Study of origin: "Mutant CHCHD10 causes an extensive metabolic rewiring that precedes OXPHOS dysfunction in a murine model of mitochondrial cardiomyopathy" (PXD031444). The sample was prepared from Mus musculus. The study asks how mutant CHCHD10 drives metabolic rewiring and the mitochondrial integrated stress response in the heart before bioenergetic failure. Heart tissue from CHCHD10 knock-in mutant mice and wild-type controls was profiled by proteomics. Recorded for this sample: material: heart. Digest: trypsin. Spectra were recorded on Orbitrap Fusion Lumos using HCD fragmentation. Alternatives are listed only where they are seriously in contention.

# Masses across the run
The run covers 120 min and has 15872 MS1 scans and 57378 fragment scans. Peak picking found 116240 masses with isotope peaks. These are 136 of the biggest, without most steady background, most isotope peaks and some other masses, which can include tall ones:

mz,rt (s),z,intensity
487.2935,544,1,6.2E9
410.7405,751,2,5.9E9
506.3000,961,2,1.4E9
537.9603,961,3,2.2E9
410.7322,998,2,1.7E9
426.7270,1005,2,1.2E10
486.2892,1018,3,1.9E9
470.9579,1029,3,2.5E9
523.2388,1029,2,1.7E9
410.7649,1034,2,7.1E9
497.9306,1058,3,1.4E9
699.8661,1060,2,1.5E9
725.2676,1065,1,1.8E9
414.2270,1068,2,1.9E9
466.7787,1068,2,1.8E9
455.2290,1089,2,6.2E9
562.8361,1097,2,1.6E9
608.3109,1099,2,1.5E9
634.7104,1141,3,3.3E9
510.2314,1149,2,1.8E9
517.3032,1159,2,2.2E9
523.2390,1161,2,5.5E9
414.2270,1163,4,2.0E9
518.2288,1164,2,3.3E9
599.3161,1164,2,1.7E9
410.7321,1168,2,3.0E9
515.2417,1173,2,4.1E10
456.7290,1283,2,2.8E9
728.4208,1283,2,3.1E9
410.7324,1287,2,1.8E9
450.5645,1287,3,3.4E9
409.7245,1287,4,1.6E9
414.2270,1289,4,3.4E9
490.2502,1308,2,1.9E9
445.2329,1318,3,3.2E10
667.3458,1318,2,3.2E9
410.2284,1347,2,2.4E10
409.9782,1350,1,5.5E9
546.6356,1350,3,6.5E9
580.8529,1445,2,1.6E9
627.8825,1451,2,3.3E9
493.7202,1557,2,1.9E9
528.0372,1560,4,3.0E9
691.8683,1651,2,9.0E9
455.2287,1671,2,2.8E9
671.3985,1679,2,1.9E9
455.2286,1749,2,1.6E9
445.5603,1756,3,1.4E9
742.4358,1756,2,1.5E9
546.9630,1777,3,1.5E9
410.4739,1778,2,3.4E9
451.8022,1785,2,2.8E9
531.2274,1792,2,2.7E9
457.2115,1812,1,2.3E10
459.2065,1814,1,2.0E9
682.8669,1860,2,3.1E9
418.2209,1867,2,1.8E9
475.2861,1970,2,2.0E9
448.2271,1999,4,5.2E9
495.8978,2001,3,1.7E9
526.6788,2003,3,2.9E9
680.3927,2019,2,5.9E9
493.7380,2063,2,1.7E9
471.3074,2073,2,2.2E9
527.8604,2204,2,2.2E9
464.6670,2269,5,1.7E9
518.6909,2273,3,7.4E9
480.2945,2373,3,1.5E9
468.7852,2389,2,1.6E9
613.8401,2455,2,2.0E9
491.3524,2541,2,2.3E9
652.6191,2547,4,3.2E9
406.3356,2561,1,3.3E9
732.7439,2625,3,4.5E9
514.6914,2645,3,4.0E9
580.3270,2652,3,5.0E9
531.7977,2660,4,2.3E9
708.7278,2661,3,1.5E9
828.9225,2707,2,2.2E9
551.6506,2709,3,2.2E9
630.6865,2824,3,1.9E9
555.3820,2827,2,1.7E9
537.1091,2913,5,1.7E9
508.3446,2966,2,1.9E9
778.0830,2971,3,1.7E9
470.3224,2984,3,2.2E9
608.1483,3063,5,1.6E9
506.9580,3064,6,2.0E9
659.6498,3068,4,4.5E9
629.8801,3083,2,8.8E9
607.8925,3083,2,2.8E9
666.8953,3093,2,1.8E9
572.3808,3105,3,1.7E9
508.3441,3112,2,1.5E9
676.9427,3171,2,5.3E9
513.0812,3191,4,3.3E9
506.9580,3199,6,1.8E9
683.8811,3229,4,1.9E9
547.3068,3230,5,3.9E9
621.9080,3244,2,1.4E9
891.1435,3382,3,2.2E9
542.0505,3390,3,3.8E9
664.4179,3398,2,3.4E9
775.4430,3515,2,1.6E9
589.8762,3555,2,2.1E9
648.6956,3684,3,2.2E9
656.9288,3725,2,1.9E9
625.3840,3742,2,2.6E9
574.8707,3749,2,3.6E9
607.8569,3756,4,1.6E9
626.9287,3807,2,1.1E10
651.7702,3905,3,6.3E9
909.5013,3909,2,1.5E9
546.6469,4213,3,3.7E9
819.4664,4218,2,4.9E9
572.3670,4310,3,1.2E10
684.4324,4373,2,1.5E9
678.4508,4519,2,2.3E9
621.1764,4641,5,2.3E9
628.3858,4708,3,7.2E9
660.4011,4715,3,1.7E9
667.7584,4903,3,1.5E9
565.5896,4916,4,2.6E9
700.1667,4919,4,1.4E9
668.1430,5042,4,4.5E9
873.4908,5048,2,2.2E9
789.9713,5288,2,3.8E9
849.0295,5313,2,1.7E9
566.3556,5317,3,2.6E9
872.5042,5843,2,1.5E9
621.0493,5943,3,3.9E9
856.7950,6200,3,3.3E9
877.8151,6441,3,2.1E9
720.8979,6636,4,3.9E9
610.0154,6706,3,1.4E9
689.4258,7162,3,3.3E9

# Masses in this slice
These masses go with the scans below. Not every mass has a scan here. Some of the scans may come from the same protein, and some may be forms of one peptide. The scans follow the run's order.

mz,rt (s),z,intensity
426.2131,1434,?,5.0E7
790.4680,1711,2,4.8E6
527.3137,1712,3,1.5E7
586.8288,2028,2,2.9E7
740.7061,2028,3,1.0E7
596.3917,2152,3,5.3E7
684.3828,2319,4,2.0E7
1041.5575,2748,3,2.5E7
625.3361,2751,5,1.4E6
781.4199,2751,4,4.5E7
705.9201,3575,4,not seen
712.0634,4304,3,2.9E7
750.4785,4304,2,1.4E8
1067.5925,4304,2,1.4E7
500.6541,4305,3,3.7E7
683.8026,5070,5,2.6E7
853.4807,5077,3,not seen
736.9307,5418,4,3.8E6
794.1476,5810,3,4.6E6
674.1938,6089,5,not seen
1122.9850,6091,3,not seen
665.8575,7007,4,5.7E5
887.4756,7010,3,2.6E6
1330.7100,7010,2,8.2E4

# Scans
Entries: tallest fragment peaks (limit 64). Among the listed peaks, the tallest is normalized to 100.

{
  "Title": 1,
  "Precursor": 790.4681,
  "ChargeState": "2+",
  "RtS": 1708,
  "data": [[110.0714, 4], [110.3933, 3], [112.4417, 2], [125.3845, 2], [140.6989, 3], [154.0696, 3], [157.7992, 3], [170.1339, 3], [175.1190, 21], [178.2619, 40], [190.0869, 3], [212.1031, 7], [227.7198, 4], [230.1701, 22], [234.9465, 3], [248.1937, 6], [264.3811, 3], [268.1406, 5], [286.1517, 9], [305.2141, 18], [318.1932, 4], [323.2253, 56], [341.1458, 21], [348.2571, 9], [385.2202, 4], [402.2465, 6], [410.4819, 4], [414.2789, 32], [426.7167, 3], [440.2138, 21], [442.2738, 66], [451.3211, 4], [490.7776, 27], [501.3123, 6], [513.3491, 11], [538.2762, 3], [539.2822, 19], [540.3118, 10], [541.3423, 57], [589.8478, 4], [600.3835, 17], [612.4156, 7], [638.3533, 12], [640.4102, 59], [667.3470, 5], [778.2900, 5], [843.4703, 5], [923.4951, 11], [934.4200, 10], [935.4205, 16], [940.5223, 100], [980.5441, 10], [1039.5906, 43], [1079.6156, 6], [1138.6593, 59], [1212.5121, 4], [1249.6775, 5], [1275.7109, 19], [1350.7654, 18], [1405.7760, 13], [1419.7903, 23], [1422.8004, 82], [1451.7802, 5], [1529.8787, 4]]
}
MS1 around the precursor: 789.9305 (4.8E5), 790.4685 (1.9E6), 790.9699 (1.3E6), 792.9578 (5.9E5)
Peptide: [TMTpro]-HVVPNEVVVQR, 0.99
From: Gelsolin (Gsn, P13020)
Explained peaks: y8 (940.5223), b1 (442.2738), y10 (1138.6593), b3 (640.4102), b2 (541.3423), y9 (1039.5906), a1 (414.2789), b6²⁺ (490.7776), internal PNE (341.1458), internal VPNE (440.2138), y1 (175.1190), internal PNEVV (539.2822), tag ion (305.2141), y5 (600.3835), internal PNEVVV (638.3533), y8-NH3 (923.4951), a2 (513.3491), b7²⁺ (540.3118), b6 (980.5441), y2-NH3 (286.1517), internal PN (212.1031), a3 (612.4156), y3 (402.2465), b7 (1079.6156), y4 (501.3123), y7 (843.4703), Imm-H (110.0714), b8²⁺ (589.8478), y3-NH3 (385.2202)

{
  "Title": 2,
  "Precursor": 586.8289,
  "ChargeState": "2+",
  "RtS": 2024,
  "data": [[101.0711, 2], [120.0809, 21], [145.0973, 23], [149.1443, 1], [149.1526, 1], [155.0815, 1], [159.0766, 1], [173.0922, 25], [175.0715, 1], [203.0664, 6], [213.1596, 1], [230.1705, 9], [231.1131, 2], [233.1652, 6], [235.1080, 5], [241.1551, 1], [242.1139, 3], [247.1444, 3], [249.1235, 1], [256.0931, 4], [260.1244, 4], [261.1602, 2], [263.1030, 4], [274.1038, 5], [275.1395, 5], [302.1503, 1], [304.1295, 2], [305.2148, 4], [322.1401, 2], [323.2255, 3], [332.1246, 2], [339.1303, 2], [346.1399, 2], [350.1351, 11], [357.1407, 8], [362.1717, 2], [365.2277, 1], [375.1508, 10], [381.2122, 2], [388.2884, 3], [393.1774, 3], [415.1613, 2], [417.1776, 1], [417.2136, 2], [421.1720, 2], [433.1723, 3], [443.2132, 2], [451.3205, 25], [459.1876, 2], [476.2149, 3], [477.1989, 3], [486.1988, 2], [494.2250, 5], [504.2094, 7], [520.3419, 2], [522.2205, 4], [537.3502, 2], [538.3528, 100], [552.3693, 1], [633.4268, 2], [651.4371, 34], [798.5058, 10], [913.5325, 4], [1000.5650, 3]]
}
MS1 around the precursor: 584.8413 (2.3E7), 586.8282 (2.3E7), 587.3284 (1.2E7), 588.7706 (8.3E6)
Peptide: TASDFISK[TMTpro], 0.99
From: Gelsolin (Gsn, P13020)
Explained peaks: y2 (538.3528), y3 (651.4371), b2 (173.0922), y1 (451.3205), a2 (145.0973), Imm-F (120.0809), internal SDF (350.1351), y4 (798.5058), b4 (375.1508), b4-H2O (357.1407), b5-H2O (504.2094), internal FI-CO (233.1652), internal SD (203.0664), internal ASD (274.1038), a5 (494.2250), internal DF-CO (235.1080), tag ion (305.2148), y5 (913.5325), b5 (522.2205), internal ASD-H2O (256.0931), internal DF (263.1030), b3 (260.1244), y6 (1000.5650), b3-H2O (242.1139), y2-H2O (520.3419), internal SDF-H2O (332.1246), internal ASDF (421.1720), internal FI (261.1602), y3-H2O (633.4268), internal AS (159.0766), b2-H2O (155.0815), internal SD-CO (175.0715)

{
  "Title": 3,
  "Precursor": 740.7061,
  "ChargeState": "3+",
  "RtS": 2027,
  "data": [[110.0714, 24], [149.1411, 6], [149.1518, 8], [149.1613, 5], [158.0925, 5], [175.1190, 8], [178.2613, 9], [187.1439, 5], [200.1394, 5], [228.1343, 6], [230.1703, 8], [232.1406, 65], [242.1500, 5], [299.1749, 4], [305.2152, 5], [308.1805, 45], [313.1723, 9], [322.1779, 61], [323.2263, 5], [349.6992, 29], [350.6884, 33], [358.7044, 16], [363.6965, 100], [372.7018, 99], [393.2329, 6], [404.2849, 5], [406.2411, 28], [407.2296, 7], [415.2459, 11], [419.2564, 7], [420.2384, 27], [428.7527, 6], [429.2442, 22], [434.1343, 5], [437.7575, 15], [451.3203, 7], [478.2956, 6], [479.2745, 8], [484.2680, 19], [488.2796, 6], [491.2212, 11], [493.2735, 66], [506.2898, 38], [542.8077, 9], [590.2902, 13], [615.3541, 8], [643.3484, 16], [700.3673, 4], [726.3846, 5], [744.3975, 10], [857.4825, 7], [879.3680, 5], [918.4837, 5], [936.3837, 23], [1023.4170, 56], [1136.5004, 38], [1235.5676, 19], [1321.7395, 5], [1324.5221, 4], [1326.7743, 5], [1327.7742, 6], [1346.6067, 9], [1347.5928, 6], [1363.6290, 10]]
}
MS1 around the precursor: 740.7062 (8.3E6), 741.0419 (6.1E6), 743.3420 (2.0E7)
Peptide: [TMTpro]-GGSHTIQVISGC[Carbamidomethyl]EVGSDGR, 0.99
From: H-2 class I histocompatibility antigen, K-B alpha chain (H2-K1, P01901)
Explained peaks: b5-H2O²⁺ (363.6965), b5²⁺ (372.7018), b7²⁺ (493.2735), y2 (232.1406), b4²⁺ (322.1779), y10 (1023.4170), y11 (1136.5004), b3 (506.2898), b6-H2O²⁺ (420.2384), Imm-H (110.0714), y9 (936.3837), b6²⁺ (429.2442), b7-H2O²⁺ (484.2680), y12 (1235.5676), b4 (643.3484), y6 (590.2902), y5 (491.2212), b5 (744.3975), y13 (1363.6290), b8²⁺ (542.8077), b4-H2O²⁺ (313.1723), y13-NH3 (1346.6067), a4 (615.3541), y1 (175.1190), b2 (419.2564), b6 (857.4825), b3-H2O (488.2796), a3 (478.2956), internal QV (228.1343), b5-H2O (726.3846), internal SGC[Carbamidomethyl]E (434.1343), y8 (879.3680), tag ion (305.2152), internal IQ (242.1500), internal QV-CO (200.1394), y1-NH3 (158.0925)

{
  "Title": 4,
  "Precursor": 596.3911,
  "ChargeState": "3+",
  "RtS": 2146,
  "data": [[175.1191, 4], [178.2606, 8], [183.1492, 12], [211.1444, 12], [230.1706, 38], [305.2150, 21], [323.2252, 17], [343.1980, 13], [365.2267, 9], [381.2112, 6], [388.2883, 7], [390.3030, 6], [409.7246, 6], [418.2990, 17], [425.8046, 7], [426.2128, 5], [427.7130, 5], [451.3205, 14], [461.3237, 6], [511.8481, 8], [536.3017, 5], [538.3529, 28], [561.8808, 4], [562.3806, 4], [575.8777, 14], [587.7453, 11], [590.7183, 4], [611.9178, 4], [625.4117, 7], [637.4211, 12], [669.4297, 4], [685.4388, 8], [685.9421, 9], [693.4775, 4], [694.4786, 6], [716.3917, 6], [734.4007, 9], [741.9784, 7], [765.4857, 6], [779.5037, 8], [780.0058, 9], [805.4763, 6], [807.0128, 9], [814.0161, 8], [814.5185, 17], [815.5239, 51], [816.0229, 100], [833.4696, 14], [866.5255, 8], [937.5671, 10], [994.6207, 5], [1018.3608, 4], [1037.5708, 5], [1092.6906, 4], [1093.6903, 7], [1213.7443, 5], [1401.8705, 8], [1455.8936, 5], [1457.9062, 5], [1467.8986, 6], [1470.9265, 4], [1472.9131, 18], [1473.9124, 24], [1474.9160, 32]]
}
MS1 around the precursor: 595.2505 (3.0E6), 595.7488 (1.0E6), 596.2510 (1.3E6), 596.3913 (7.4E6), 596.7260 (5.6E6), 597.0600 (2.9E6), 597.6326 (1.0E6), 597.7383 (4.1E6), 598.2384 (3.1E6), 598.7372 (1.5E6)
Peptide: [TMTpro]-LK[TMTpro]ATQVSK[TMTpro], 0.99
From: Gelsolin (Gsn, P13020)
Explained peaks: y2 (538.3529), tag ion (305.2150), b1 (418.2990), b5²⁺ (575.8777), y1 (451.3205), y3 (637.4211), y6 (937.5671), y7²⁺ 13C (685.9421), y5 (866.5255), y7²⁺ (685.4388), b4²⁺ (511.8481), b6²⁺ (625.4117), b2²⁺ (425.8046), a1 (390.3030), b3²⁺ (461.3237), y4 (765.4857), precursor-NH3³⁺ (590.7183)

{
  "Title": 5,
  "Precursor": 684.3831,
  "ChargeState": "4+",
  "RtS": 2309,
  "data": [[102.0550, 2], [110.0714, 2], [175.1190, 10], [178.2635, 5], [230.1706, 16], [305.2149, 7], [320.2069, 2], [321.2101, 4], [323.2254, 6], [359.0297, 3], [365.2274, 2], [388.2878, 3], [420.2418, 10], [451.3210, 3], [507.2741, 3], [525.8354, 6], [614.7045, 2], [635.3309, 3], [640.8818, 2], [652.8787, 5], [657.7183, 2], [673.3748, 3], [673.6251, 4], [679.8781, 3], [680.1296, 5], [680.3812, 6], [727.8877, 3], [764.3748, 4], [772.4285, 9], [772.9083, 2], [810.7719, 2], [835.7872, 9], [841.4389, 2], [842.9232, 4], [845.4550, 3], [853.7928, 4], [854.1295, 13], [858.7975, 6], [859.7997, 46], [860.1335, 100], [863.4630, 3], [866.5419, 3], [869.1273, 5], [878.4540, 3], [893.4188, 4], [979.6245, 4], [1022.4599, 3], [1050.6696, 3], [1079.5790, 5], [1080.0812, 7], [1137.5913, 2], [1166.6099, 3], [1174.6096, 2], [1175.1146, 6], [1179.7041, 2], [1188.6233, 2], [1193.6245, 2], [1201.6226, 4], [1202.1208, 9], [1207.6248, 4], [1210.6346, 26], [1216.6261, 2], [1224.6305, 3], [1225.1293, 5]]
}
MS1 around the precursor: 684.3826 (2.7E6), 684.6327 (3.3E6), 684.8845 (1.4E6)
Peptide: [TMTpro]-DSQEEEK[TMTpro]TEALTSAK[TMTpro]R, 0.99
From: Gelsolin (Gsn, P13020)
Explained peaks: b15³⁺ (854.1295), y1 (175.1190), b1 (420.2418), y15³⁺ (772.4285), tag ion (305.2149), y7²⁺ (525.8354), precursor-NH3⁴⁺ 13C (680.3812), precursor-NH3⁴⁺ (680.1296), b9²⁺ (842.9232), b4 (764.3748), b5 (893.4188), y6 (979.6245), b3 (635.3309), y5 (866.5419), precursor-H2O⁴⁺ (679.8781), b10²⁺ (878.4540), y7 (1050.6696), b7²⁺ (727.8877), b6 (1022.4599), b2 (507.2741), y11³⁺ (614.7045), y12³⁺ (657.7183), Imm-E (102.0550), y8 (1179.7041), y9²⁺ (640.8818)

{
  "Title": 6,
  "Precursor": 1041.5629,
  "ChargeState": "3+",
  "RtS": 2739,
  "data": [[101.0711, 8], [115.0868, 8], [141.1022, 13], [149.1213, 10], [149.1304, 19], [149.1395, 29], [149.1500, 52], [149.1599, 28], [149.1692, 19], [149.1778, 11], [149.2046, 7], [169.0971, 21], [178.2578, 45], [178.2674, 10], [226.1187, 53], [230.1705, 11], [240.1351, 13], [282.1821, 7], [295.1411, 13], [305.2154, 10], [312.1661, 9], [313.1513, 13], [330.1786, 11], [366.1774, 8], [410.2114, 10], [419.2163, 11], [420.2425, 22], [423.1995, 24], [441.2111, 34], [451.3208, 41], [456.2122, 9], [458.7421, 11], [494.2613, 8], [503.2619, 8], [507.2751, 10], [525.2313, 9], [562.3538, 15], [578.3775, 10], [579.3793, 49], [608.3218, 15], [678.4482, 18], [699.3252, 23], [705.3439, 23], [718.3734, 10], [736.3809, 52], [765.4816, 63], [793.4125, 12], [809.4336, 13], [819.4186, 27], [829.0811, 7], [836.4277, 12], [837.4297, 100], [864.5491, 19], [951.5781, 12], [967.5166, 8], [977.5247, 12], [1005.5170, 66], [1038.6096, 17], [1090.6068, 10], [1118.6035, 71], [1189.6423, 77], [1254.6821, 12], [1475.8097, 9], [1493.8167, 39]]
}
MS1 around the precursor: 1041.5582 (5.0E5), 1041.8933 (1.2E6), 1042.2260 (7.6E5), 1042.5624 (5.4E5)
Peptide: [TMTpro]-DSTQTPAIAPQSQPAATDSSVSVQK[TMTpro], 0.90
From: Carnitine O-palmitoyltransferase 2, mitochondrial (Cpt2, P52825)
Explained peaks: b5 (837.4297), b9 (1189.6423), b8 (1118.6035), b7 (1005.5170), y4 (765.4816), internal PQ (226.1187), b4 (736.3809), y2 (579.3793), y1 (451.3208), y12 (1493.8167), internal PQSQ (441.2111), b5-H2O (819.4186), b1 (420.2425), internal PA (169.0971), y5 (864.5491), y3 (678.4482), y7 (1038.6096), b3 (608.3218), y2-NH3 (562.3538), internal PQS-H2O (295.1411), internal PA-CO (141.1022), a5 (809.4336), internal PAA (240.1351), internal PQS (313.1513), a7 (977.5247), y6 (951.5781), y9 (1254.6821), b4-H2O (718.3734), a8 (1090.6068), tag ion (305.2154), b2 (507.2751), internal PAATD (456.2122), y12-H2O (1475.8097), y16²⁺ (967.5166), Imm-Q (101.0711), internal PAI (282.1821)

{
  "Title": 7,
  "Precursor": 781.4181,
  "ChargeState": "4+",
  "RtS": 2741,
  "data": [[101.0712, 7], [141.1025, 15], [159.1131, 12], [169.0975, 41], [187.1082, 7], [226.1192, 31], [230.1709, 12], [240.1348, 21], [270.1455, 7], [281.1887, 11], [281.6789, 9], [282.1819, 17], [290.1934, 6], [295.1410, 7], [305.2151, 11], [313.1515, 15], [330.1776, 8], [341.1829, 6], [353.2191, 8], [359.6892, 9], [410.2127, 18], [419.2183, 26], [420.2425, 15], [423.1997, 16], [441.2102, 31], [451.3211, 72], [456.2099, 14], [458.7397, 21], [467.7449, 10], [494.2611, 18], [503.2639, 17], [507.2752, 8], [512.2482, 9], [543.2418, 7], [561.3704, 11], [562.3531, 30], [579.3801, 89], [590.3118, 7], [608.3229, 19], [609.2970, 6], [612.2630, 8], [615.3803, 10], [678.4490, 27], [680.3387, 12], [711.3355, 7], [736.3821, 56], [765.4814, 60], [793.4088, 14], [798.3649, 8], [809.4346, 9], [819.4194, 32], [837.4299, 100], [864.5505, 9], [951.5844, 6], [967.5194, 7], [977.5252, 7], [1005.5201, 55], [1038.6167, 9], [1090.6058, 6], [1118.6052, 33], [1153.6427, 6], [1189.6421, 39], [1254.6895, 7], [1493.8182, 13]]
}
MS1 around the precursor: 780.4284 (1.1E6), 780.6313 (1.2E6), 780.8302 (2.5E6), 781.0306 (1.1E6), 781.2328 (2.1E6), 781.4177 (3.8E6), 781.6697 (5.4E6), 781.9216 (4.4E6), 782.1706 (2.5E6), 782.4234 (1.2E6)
The same neutral mass as scan 6, at another charge and at about the same time. Shared peaks include scan 6's y3, y4, y5, y6, y7, y9, y12 and y16²⁺.
Peptide: [TMTpro]-DSTQTPAIAPQSQPAATDSSVSVQK[TMTpro], 0.99
From: Carnitine O-palmitoyltransferase 2, mitochondrial (Cpt2, P52825)
Explained peaks: b5 (837.4299), y2 (579.3801), y1 (451.3211), y4 (765.4814), b4 (736.3821), b7 (1005.5201), internal PA (169.0975), b9 (1189.6421), b8 (1118.6052), b5-H2O (819.4194), internal PQ (226.1192), internal PQSQ (441.2102), y2-NH3 (562.3531), y3 (678.4490), internal PAA (240.1348), b3 (608.3229), internal PAI (282.1819), internal PQS (313.1515), internal PA-CO (141.1025), b1 (420.2425), internal PAATD (456.2099), y12 (1493.8182), internal SV-CO (159.1131), y2-H2O (561.3704), tag ion (305.2151), a5 (809.4346), y2-NH3²⁺ (281.6789), y5 (864.5505), y7 (1038.6167), b2 (507.2752), internal PAIA (353.2191), internal PQS-H2O (295.1410), a7 (977.5252), y9 (1254.6895), b3-H2O (590.3118), internal TPA (270.1455), internal SV (187.1082), Imm-Q (101.0712), internal PAATDS (543.2418), y16²⁺ (967.5194), y2²⁺ (290.1934), y6 (951.5844), internal PQSQPA (609.2970), y8 (1153.6427), internal PAAT (341.1829), a8 (1090.6058)

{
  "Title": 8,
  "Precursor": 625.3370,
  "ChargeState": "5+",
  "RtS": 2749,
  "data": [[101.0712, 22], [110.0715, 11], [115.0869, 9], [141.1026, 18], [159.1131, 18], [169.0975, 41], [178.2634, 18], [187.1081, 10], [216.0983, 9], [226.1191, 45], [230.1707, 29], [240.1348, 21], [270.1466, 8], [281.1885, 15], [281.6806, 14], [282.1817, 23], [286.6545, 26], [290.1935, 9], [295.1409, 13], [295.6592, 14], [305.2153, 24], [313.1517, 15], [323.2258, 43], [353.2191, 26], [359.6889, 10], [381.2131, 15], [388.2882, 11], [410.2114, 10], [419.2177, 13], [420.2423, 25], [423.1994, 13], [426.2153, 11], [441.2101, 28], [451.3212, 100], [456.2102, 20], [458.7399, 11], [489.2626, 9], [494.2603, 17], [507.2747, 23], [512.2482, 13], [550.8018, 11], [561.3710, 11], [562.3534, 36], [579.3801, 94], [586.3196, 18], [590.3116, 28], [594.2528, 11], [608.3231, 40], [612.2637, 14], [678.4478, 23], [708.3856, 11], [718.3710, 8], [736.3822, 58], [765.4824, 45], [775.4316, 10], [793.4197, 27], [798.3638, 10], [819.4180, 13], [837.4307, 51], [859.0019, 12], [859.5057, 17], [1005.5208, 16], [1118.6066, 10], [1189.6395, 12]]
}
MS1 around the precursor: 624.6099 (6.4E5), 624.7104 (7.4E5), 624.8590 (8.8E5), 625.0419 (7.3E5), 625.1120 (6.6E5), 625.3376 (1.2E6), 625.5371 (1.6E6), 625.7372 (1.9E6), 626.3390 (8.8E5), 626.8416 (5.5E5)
The same neutral mass as scan 7, in a different charge state and at about the same time. Shared peaks include scan 7's b7, b8, b9, y1, y2, y2²⁺, y3 and y4.
Peptide: [TMTpro]-DSTQTPAIAPQSQPAATDSSVSVQK[TMTpro], 0.99
From: Carnitine O-palmitoyltransferase 2, mitochondrial (Cpt2, P52825)
Explained peaks: y1 (451.3212), y2 (579.3801), b4 (736.3822), b5 (837.4307), internal PQ (226.1191), y4 (765.4824), internal PA (169.0975), b3 (608.3231), y2-NH3 (562.3534), b3-H2O (590.3116), internal PQSQ (441.2101), internal PAIA (353.2191), b1 (420.2423), tag ion (305.2153), b2 (507.2747), internal PAI (282.1817), y3 (678.4478), Imm-Q (101.0712), internal PAA (240.1348), internal PAATD (456.2102), internal PA-CO (141.1026), internal SV-CO (159.1131), b7 (1005.5208), internal PQS (313.1517), y2-NH3²⁺ (281.6806), b5-H2O (819.4180), internal PQS-H2O (295.1409), b9 (1189.6395), a4 (708.3856), y2-H2O (561.3710), b8 (1118.6066), internal SV (187.1081), internal QS (216.0983), b2-H2O (489.2626), y2²⁺ (290.1935), b4-H2O (718.3710), internal TPA (270.1466)

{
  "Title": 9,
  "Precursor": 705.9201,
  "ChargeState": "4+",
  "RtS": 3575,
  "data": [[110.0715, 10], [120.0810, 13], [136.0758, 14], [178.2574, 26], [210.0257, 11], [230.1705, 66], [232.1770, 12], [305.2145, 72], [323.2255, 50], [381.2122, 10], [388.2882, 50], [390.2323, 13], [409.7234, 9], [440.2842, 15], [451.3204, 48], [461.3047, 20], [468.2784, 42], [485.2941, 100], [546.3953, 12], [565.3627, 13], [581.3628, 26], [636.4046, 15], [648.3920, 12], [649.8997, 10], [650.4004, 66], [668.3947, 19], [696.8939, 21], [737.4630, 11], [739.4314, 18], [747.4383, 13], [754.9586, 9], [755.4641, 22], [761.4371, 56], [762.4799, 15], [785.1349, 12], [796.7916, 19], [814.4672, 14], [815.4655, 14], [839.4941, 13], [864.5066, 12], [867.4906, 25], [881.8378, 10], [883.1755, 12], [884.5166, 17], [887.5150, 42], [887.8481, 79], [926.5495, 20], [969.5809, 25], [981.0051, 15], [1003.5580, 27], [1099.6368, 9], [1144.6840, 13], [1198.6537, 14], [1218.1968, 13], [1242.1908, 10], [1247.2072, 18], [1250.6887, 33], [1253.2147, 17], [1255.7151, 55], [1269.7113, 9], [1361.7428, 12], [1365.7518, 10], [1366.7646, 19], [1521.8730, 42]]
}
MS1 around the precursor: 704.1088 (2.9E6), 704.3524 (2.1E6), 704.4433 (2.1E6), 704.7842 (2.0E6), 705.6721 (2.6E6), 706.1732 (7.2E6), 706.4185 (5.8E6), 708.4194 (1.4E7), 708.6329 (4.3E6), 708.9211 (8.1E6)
Peptide: [TMTpro]-YLSAQK[TMTpro]PLLNDSQFRK[TMTpro], 0.99
From: Carnitine O-palmitoyltransferase 2, mitochondrial (Cpt2, P52825)
Explained peaks: y5²⁺ (485.2941), tag ion (305.2145), b6²⁺ (650.4004), y10²⁺ (761.4371), y1 (451.3204), y10 (1521.8730), b1 (468.2784), b2 (581.3628), y5 (969.5809), b5 (867.4906), b8²⁺ (755.4641), b11²⁺ (926.5495), b3 (668.3947), b4 (739.4314), a1 (440.2842), Imm-Y (136.0758), y7 (1198.6537), Imm-F (120.0810), a5 (839.4941), y14³⁺ (747.4383), y15³⁺ (785.1349), y3-NH3 (737.4630)

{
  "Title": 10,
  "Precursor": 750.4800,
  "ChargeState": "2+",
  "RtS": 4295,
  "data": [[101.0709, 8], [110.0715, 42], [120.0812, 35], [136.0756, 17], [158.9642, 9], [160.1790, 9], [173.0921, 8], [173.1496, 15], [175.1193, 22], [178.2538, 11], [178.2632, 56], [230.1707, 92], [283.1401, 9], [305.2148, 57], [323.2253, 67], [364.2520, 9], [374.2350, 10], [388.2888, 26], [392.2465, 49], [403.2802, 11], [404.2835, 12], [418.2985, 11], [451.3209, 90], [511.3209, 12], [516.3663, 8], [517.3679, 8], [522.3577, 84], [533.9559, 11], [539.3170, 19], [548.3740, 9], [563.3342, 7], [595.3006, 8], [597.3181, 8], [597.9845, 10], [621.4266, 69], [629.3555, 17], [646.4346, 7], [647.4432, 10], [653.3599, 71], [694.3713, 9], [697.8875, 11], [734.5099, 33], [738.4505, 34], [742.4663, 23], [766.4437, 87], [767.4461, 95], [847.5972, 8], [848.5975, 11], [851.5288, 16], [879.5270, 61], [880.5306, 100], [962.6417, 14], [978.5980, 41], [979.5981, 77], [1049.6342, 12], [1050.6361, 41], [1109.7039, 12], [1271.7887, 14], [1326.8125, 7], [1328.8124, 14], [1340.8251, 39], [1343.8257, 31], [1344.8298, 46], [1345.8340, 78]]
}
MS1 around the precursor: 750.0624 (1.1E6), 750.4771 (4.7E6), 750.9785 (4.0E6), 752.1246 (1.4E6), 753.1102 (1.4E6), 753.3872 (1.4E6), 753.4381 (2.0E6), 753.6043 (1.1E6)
Peptide: [TMTpro]-SFNLIVAK[TMTpro], 0.99
From: Carnitine O-palmitoyltransferase 2, mitochondrial (Cpt2, P52825)
Explained peaks: y1 (451.3209), b4 (766.4437), y2 (522.3577), b3 (653.3599), y3 (621.4266), b5 (879.5270), tag ion (305.2148), b1 (392.2465), b6 (978.5980), Imm-F (120.0812), a4 (738.4505), y4 (734.5099), b2 (539.3170), a5 (851.5288), a2 (511.3209), b7 (1049.6342), a1 (364.2520), y5 (847.5972)

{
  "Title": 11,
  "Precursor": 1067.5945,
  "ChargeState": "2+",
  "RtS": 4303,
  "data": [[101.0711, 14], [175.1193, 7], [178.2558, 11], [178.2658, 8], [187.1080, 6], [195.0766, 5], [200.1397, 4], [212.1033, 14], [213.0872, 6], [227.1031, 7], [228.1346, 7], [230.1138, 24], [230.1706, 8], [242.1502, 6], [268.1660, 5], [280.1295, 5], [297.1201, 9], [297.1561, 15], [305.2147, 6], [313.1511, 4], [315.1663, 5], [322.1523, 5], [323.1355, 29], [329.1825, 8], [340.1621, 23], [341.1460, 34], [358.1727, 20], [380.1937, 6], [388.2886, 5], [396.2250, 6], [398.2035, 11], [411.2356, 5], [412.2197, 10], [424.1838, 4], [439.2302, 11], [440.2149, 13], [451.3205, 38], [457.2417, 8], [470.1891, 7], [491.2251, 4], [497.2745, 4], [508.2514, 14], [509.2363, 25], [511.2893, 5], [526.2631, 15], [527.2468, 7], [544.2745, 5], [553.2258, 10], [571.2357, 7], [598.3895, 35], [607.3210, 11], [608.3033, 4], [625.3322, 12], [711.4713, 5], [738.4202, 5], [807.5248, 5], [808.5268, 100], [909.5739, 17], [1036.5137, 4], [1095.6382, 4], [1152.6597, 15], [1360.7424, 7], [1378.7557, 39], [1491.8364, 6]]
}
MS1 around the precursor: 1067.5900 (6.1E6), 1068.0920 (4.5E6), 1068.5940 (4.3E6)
Peptide: QTQVSVLPEGGETPLFK[TMTpro], 0.99
From: Gelsolin (Gsn, P13020)
Explained peaks: y4 (808.5268), y10 (1378.7557), y1 (451.3205), y2 (598.3895), b3-NH3 (341.1460), b2 (230.1138), b3-H2O (340.1621), b3 (358.1727), y5 (909.5739), b5-H2O (526.2631), internal QVS-H2O (297.1561), y8 (1152.6597), b2-H2O (212.1033), a1 (101.0711), b4-NH3 (440.2149), b6-H2O (625.3322), b4-H2O (439.2302), b4 (457.2417), internal TQV (329.1825), internal PEGGET (571.2357), b5-NH3 (527.2468), internal PE (227.1031), internal QV (228.1346), y10-H2O (1360.7424), internal PEGGE (470.1891), y11 (1491.8364), tag ion (305.2147), internal VS (187.1080), b2-NH3 (213.0872), b5 (544.2745), y3 (711.4713), internal QVS (315.1663), b7-H2O (738.4202), y7 (1095.6382), internal QV-CO (200.1397)

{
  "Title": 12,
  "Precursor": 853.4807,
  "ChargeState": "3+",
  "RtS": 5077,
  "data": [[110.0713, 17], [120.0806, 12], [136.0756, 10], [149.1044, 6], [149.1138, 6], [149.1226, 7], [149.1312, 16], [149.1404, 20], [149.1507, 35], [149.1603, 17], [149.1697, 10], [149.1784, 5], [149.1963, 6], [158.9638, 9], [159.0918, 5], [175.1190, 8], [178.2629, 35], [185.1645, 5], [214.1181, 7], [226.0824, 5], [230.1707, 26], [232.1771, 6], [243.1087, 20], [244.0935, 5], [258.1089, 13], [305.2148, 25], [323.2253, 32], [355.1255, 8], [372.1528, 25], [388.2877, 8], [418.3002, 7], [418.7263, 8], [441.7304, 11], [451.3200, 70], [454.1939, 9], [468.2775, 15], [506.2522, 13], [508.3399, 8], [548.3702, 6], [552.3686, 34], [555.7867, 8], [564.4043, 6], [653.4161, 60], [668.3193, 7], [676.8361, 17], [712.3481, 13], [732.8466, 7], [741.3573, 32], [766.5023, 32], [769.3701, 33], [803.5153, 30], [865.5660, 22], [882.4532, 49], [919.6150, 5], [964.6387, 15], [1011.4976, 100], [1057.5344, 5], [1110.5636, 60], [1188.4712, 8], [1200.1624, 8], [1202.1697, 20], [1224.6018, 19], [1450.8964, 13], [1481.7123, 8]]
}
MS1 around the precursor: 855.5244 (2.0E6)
Peptide: [TMTpro]-YEDGIEVNQEIVVITTK[TMTpro], 0.99
From: H/ACA ribonucleoprotein complex subunit DKC1 (Dkc1, Q9ESX5)
Explained peaks: b6 (1011.4976), y1 (451.3200), b7 (1110.5636), y3 (653.4161), b5 (882.4532), y2 (552.3686), b4 (769.3701), y4 (766.5023), tag ion (305.2148), internal NQE (372.1528), y5 (865.5660), internal NQ (243.1087), b8 (1224.6018), y6 (964.6387), b1 (468.2775), b3 (712.3481), internal QE (258.1089), Imm-Y (136.0756), b10 (1481.7123), internal VN (214.1181)

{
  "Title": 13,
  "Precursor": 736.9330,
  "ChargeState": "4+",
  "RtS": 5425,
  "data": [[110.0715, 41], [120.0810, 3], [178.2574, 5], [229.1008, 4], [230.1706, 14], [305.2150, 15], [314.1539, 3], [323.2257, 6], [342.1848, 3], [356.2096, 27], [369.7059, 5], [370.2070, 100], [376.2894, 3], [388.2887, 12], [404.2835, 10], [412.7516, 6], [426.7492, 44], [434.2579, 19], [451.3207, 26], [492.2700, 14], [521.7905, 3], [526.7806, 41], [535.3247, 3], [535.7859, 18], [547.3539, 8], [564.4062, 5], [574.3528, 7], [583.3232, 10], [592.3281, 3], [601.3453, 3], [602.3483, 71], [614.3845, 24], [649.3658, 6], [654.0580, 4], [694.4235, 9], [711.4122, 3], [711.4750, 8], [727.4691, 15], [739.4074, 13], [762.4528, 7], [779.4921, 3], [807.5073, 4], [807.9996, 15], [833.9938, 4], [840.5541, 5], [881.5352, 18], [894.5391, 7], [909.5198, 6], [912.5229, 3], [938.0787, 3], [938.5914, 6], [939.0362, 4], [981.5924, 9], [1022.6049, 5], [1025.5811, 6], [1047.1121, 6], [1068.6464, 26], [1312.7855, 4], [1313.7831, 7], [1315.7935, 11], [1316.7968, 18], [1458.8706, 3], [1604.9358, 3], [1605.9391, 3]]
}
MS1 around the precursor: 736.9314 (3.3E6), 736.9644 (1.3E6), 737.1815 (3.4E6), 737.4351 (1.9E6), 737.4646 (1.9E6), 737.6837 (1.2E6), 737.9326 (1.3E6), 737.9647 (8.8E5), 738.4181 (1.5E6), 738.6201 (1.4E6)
Peptide: [TMTpro]-EPAHLMSLFGGK[TMTpro]PMIIYK[TMTpro], 0.99
From: Gelsolin (Gsn, P13020)
Explained peaks: b4²⁺ (370.2070), b3 (602.3483), b5²⁺ (426.7492), b7-H2O²⁺ (526.7806), Imm-H (110.0715), y1 (451.3207), y6 (1068.6464), y2 (614.3845), b1 (434.2579), y10²⁺ (881.5352), b7²⁺ (535.7859), y9²⁺ (807.9996), tag ion (305.2150), y3 (727.4691), b6²⁺ (492.2700), b4 (739.4074), b8-H2O²⁺ (583.3232), y12²⁺ (981.5924), internal FGGK[TMTpro] (694.4235), internal GGK[TMTpro] (547.3539), a3 (574.3528), y13²⁺ (1047.1121), y4 (840.5541), internal PM (229.1008), b12²⁺ (939.0362), internal PMI (342.1848), Imm-F (120.0810), y11²⁺ (938.0787), y8²⁺ (779.4921), a4 (711.4122), b8²⁺ (592.3281)
Further peaks fit a co-eluting peptide: [TMTpro]-VMNIFLK[TMTpro], charge 2, m/z 736.96; its peaks: b2 (535.3247), y2 (564.4062), b3 (649.3658), y3 (711.4750), b4 (762.4528), b5 (909.5198), b6 (1022.6049)

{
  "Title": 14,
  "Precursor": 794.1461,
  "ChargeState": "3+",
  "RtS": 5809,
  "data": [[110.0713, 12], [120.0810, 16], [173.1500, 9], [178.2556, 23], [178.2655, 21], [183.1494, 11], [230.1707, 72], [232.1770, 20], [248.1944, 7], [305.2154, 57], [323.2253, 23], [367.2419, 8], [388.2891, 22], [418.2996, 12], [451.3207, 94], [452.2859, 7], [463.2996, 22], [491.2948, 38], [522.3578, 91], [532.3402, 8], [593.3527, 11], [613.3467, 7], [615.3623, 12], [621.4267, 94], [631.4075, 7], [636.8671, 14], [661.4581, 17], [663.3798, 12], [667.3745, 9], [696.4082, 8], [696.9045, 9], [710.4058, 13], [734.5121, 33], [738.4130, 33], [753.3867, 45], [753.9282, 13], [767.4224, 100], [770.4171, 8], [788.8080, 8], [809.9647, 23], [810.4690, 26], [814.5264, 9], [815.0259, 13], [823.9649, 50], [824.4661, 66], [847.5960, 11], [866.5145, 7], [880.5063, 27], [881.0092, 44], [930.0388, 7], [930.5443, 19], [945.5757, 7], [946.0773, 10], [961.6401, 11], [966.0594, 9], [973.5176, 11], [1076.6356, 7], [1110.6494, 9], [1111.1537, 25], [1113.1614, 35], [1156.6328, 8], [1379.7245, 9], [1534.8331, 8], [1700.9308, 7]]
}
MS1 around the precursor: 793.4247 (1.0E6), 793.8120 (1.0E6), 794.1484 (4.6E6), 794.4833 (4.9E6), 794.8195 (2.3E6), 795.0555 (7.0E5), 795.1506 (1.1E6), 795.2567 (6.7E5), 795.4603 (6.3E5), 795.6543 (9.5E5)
Against scan 10, the neutral mass is about 880.47 Da heavier. Recurring here: that scan's y1, y2, y3, y4 and y5.
Peptide: [TMTpro]-WFDK[TMTpro]SFNLIVAK[TMTpro], 0.99
From: Carnitine O-palmitoyltransferase 2, mitochondrial (Cpt2, P52825)
Explained peaks: b7²⁺ (767.4224), y3 (621.4267), y1 (451.3207), y2 (522.3578), b8²⁺ 13C (824.4661), tag ion (305.2154), b8²⁺ (823.9649), b3 (753.3867), b9²⁺ 13C (881.0092), b1 (491.2948), y4 (734.5121), b9²⁺ (880.5063), a1 (463.2996), Imm-F (120.0810), b5²⁺ (636.8671), b6²⁺ (710.4058), y9²⁺ 13C (815.0259), y5 (847.5960), b4²⁺ (593.3527), y6 (961.6401), y11²⁺ 13C (946.0773), y9²⁺ (814.5264), b10²⁺ (930.0388), y11²⁺ (945.5757)

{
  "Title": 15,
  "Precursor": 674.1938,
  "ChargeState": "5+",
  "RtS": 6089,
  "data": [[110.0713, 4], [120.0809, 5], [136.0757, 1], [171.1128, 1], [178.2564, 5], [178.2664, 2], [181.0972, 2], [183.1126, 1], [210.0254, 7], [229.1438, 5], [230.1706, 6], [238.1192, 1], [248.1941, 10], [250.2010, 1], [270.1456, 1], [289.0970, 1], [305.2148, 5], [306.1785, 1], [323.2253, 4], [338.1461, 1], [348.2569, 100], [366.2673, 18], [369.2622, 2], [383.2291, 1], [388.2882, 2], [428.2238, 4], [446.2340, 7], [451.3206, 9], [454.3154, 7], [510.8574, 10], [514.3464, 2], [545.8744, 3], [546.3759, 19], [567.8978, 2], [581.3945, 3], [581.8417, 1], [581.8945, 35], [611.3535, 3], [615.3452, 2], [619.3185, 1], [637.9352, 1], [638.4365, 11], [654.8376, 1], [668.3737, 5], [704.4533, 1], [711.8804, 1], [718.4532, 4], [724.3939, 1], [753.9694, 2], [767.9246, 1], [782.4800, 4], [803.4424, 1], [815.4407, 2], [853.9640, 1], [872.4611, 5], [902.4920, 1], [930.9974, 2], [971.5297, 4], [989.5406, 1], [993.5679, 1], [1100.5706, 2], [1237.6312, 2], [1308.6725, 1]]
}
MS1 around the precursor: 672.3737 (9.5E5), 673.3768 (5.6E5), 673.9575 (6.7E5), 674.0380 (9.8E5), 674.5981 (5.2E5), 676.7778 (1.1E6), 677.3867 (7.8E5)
Peptide: [TMTpro]-K[TMTpro]GLIAAIC[Carbamidomethyl]AGPTALLAHEVGFGC[Carbamidomethyl]K[TMTpro], 0.99
From: Parkinson disease protein 7 homolog (Park7, Q99LX0)
Explained peaks: b6²⁺ (581.8945), b5²⁺ (546.3759), b7²⁺ (638.4365), b4²⁺ (510.8574), y1 (451.3206), b3²⁺ (454.3154), y3 (668.3737), y5 (872.4611), Imm-F (120.0809), tag ion (305.2148), b8²⁺ (718.4532), y6 (971.5297), Imm-H (110.0713), y5-NH3²⁺ (428.2238), b10²⁺ (782.4800), y2 (611.3535), y7 (1100.5706), y8 (1237.6312), b9²⁺ (753.9694), y4 (815.4407), y15²⁺ (930.9974), b1²⁺ (369.2622), y14²⁺ (902.4920), y12²⁺ (803.4424), y9 (1308.6725), internal GL (171.1128), y2²⁺ (306.1785), y11²⁺ (767.9246), internal PTA (270.1456), internal AHE (338.1461), y9²⁺ (654.8376), y8²⁺ (619.3185), y13²⁺ (853.9640), internal PTAL (383.2291), internal C[Carbamidomethyl]AG (289.0970)

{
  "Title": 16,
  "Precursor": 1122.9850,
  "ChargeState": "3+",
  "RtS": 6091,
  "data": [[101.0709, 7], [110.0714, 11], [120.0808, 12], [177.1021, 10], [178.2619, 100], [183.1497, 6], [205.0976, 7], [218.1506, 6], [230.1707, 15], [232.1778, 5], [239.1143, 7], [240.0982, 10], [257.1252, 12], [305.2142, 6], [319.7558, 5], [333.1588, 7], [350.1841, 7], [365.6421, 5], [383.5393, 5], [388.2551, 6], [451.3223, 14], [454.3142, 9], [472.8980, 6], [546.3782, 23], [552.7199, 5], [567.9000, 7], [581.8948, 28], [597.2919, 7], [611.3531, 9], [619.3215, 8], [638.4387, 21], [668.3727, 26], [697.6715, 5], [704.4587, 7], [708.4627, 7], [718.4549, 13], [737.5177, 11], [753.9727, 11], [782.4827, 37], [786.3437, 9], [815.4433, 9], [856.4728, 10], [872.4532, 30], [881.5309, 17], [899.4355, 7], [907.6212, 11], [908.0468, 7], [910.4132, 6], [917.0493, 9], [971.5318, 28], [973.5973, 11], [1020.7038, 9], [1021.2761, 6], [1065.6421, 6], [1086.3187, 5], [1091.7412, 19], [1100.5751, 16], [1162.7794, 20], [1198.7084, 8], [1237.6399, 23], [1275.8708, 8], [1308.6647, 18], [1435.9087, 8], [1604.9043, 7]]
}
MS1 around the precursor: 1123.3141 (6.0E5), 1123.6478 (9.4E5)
The same neutral mass as scan 15, at another charge and at about the same time. Recurring here: that scan's y3, y4, y5, y6, y7, y8, y8²⁺ and y9.
Peptide: [TMTpro]-K[TMTpro]GLIAAIC[Carbamidomethyl]AGPTALLAHEVGFGC[Carbamidomethyl]K[TMTpro], 0.99
From: Parkinson disease protein 7 homolog (Park7, Q99LX0)
Explained peaks: b10²⁺ (782.4827), y5 (872.4532), b6²⁺ (581.8948), y6 (971.5318), y3 (668.3727), y8 (1237.6399), b5²⁺ (546.3782), b7²⁺ (638.4387), b6 (1162.7794), b5 (1091.7412), y9 (1308.6647), b12²⁺ (881.5309), y7 (1100.5751), y1 (451.3223), b8²⁺ (718.4549), Imm-F (120.0808), Imm-H (110.0714), b9²⁺ (753.9727), b14²⁺ (973.5973), b1 (737.5177), b3 (907.6212), internal GF-CO (177.1021), b3²⁺ (454.3142), b4 (1020.7038), b13²⁺ (917.0493), y2 (611.3531), y4 (815.4433), y8²⁺ (619.3215), b7 (1275.8708), b18²⁺ (1198.7084), b8 (1435.9087), internal GF (205.0976), b13-H2O²⁺ (908.0468), tag ion (305.2142), b16²⁺ (1065.6421)

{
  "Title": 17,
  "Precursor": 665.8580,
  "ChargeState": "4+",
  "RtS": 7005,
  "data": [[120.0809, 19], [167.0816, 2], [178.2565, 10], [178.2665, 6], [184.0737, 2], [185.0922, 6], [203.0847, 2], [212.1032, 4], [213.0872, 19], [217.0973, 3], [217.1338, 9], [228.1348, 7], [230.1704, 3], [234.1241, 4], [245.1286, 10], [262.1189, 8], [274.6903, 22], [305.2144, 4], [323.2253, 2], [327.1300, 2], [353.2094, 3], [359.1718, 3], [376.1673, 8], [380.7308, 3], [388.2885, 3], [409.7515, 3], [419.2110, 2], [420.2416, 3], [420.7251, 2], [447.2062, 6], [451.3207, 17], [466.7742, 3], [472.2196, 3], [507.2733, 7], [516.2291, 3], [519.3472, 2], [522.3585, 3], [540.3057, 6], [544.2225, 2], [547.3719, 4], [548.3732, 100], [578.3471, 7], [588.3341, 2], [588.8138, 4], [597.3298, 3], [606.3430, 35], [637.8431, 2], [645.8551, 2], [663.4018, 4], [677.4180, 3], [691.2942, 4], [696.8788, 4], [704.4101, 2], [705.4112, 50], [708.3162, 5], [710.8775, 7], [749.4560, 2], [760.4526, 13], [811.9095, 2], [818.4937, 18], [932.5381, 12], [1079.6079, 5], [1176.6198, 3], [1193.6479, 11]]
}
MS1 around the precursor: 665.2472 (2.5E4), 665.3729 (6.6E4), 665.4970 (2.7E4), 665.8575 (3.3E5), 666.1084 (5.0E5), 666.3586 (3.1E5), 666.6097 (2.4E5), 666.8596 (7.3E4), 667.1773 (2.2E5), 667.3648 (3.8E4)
Peptide: [TMTpro]-DSVVLNFNPFMAFNPDPK[TMTpro], 0.99
From: Carnitine O-palmitoyltransferase 2, mitochondrial (Cpt2, P52825)
Explained peaks: y2 (548.3732), b4 (705.4112), b3 (606.3430), y2²⁺ (274.6903), Imm-F (120.0809), internal PD (213.0872), b5 (818.4937), y1 (451.3207), y4 (760.4526), b6 (932.5381), b8 (1193.6479), internal PF (245.1286), internal PF-CO (217.1338), internal NF (262.1189), internal PFM (376.1673), b2 (507.2733), a3 (578.3471), internal LN (228.1348), internal PD-CO (185.0922), internal PFMA (447.2062), b7 (1079.6079), internal PFMAFN (708.3162), y3 (663.4018), internal NF-CO (234.1241), internal NP (212.1032), tag ion (305.2144), b1 (420.2416), a4 (677.4180), y4²⁺ (380.7308), b8-NH3 (1176.6198), internal FNP (359.1718), b3-H2O (588.3341), internal MA (203.0847), internal NPD (327.1300)

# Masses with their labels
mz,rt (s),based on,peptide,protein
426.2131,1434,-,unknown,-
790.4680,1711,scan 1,[TMTpro]-HVVPNEVVVQR,Gsn
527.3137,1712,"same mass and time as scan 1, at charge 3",[TMTpro]-HVVPNEVVVQR,Gsn
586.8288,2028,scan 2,TASDFISK[TMTpro],Gsn
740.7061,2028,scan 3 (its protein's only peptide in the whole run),[TMTpro]-GGSHTIQVISGC[Carbamidomethyl]EVGSDGR,H2-K1 (rests on one peptide)
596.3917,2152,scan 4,[TMTpro]-LK[TMTpro]ATQVSK[TMTpro],Gsn
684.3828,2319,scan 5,[TMTpro]-DSQEEEK[TMTpro]TEALTSAK[TMTpro]R,Gsn
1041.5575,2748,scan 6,[TMTpro]-DSTQTPAIAPQSQPAATDSSVSVQK[TMTpro],Cpt2
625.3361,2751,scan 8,[TMTpro]-DSTQTPAIAPQSQPAATDSSVSVQK[TMTpro],Cpt2
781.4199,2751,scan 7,[TMTpro]-DSTQTPAIAPQSQPAATDSSVSVQK[TMTpro],Cpt2
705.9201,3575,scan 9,[TMTpro]-YLSAQK[TMTpro]PLLNDSQFRK[TMTpro],Cpt2
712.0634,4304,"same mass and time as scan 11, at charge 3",QTQVSVLPEGGETPLFK[TMTpro],Gsn
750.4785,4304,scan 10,[TMTpro]-SFNLIVAK[TMTpro],Cpt2
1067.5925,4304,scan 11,QTQVSVLPEGGETPLFK[TMTpro],Gsn
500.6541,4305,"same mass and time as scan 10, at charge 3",[TMTpro]-SFNLIVAK[TMTpro],Cpt2
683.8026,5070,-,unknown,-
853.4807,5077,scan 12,[TMTpro]-YEDGIEVNQEIVVITTK[TMTpro],Dkc1
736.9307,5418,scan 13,[TMTpro]-EPAHLMSLFGGK[TMTpro]PMIIYK[TMTpro],Gsn
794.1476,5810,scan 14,[TMTpro]-WFDK[TMTpro]SFNLIVAK[TMTpro],Cpt2
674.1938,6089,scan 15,[TMTpro]-K[TMTpro]GLIAAIC[Carbamidomethyl]AGPTALLAHEVGFGC[Carbamidomethyl]K[TMTpro],Park7
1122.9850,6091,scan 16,[TMTpro]-K[TMTpro]GLIAAIC[Carbamidomethyl]AGPTALLAHEVGFGC[Carbamidomethyl]K[TMTpro],Park7
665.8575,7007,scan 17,[TMTpro]-DSVVLNFNPFMAFNPDPK[TMTpro],Cpt2
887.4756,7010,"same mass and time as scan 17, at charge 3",[TMTpro]-DSVVLNFNPFMAFNPDPK[TMTpro],Cpt2
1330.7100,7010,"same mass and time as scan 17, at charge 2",[TMTpro]-DSVVLNFNPFMAFNPDPK[TMTpro],Cpt2

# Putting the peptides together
- Scans 1, 2, 4, 5, 11 and 13: 6 peptides of Gelsolin (Gsn, P13020). These scans cover residues 176-186, 236-243, 359-366, 372-388, 529-546 and 712-727 of its 780 residues.
- Scans 6, 7, 8, 9, 10, 14 and 17: 5 peptides of Carnitine O-palmitoyltransferase 2, mitochondrial (Cpt2, P52825). These scans cover residues 64-79, 125-142, 351-362 and 390-414 of its 658 residues.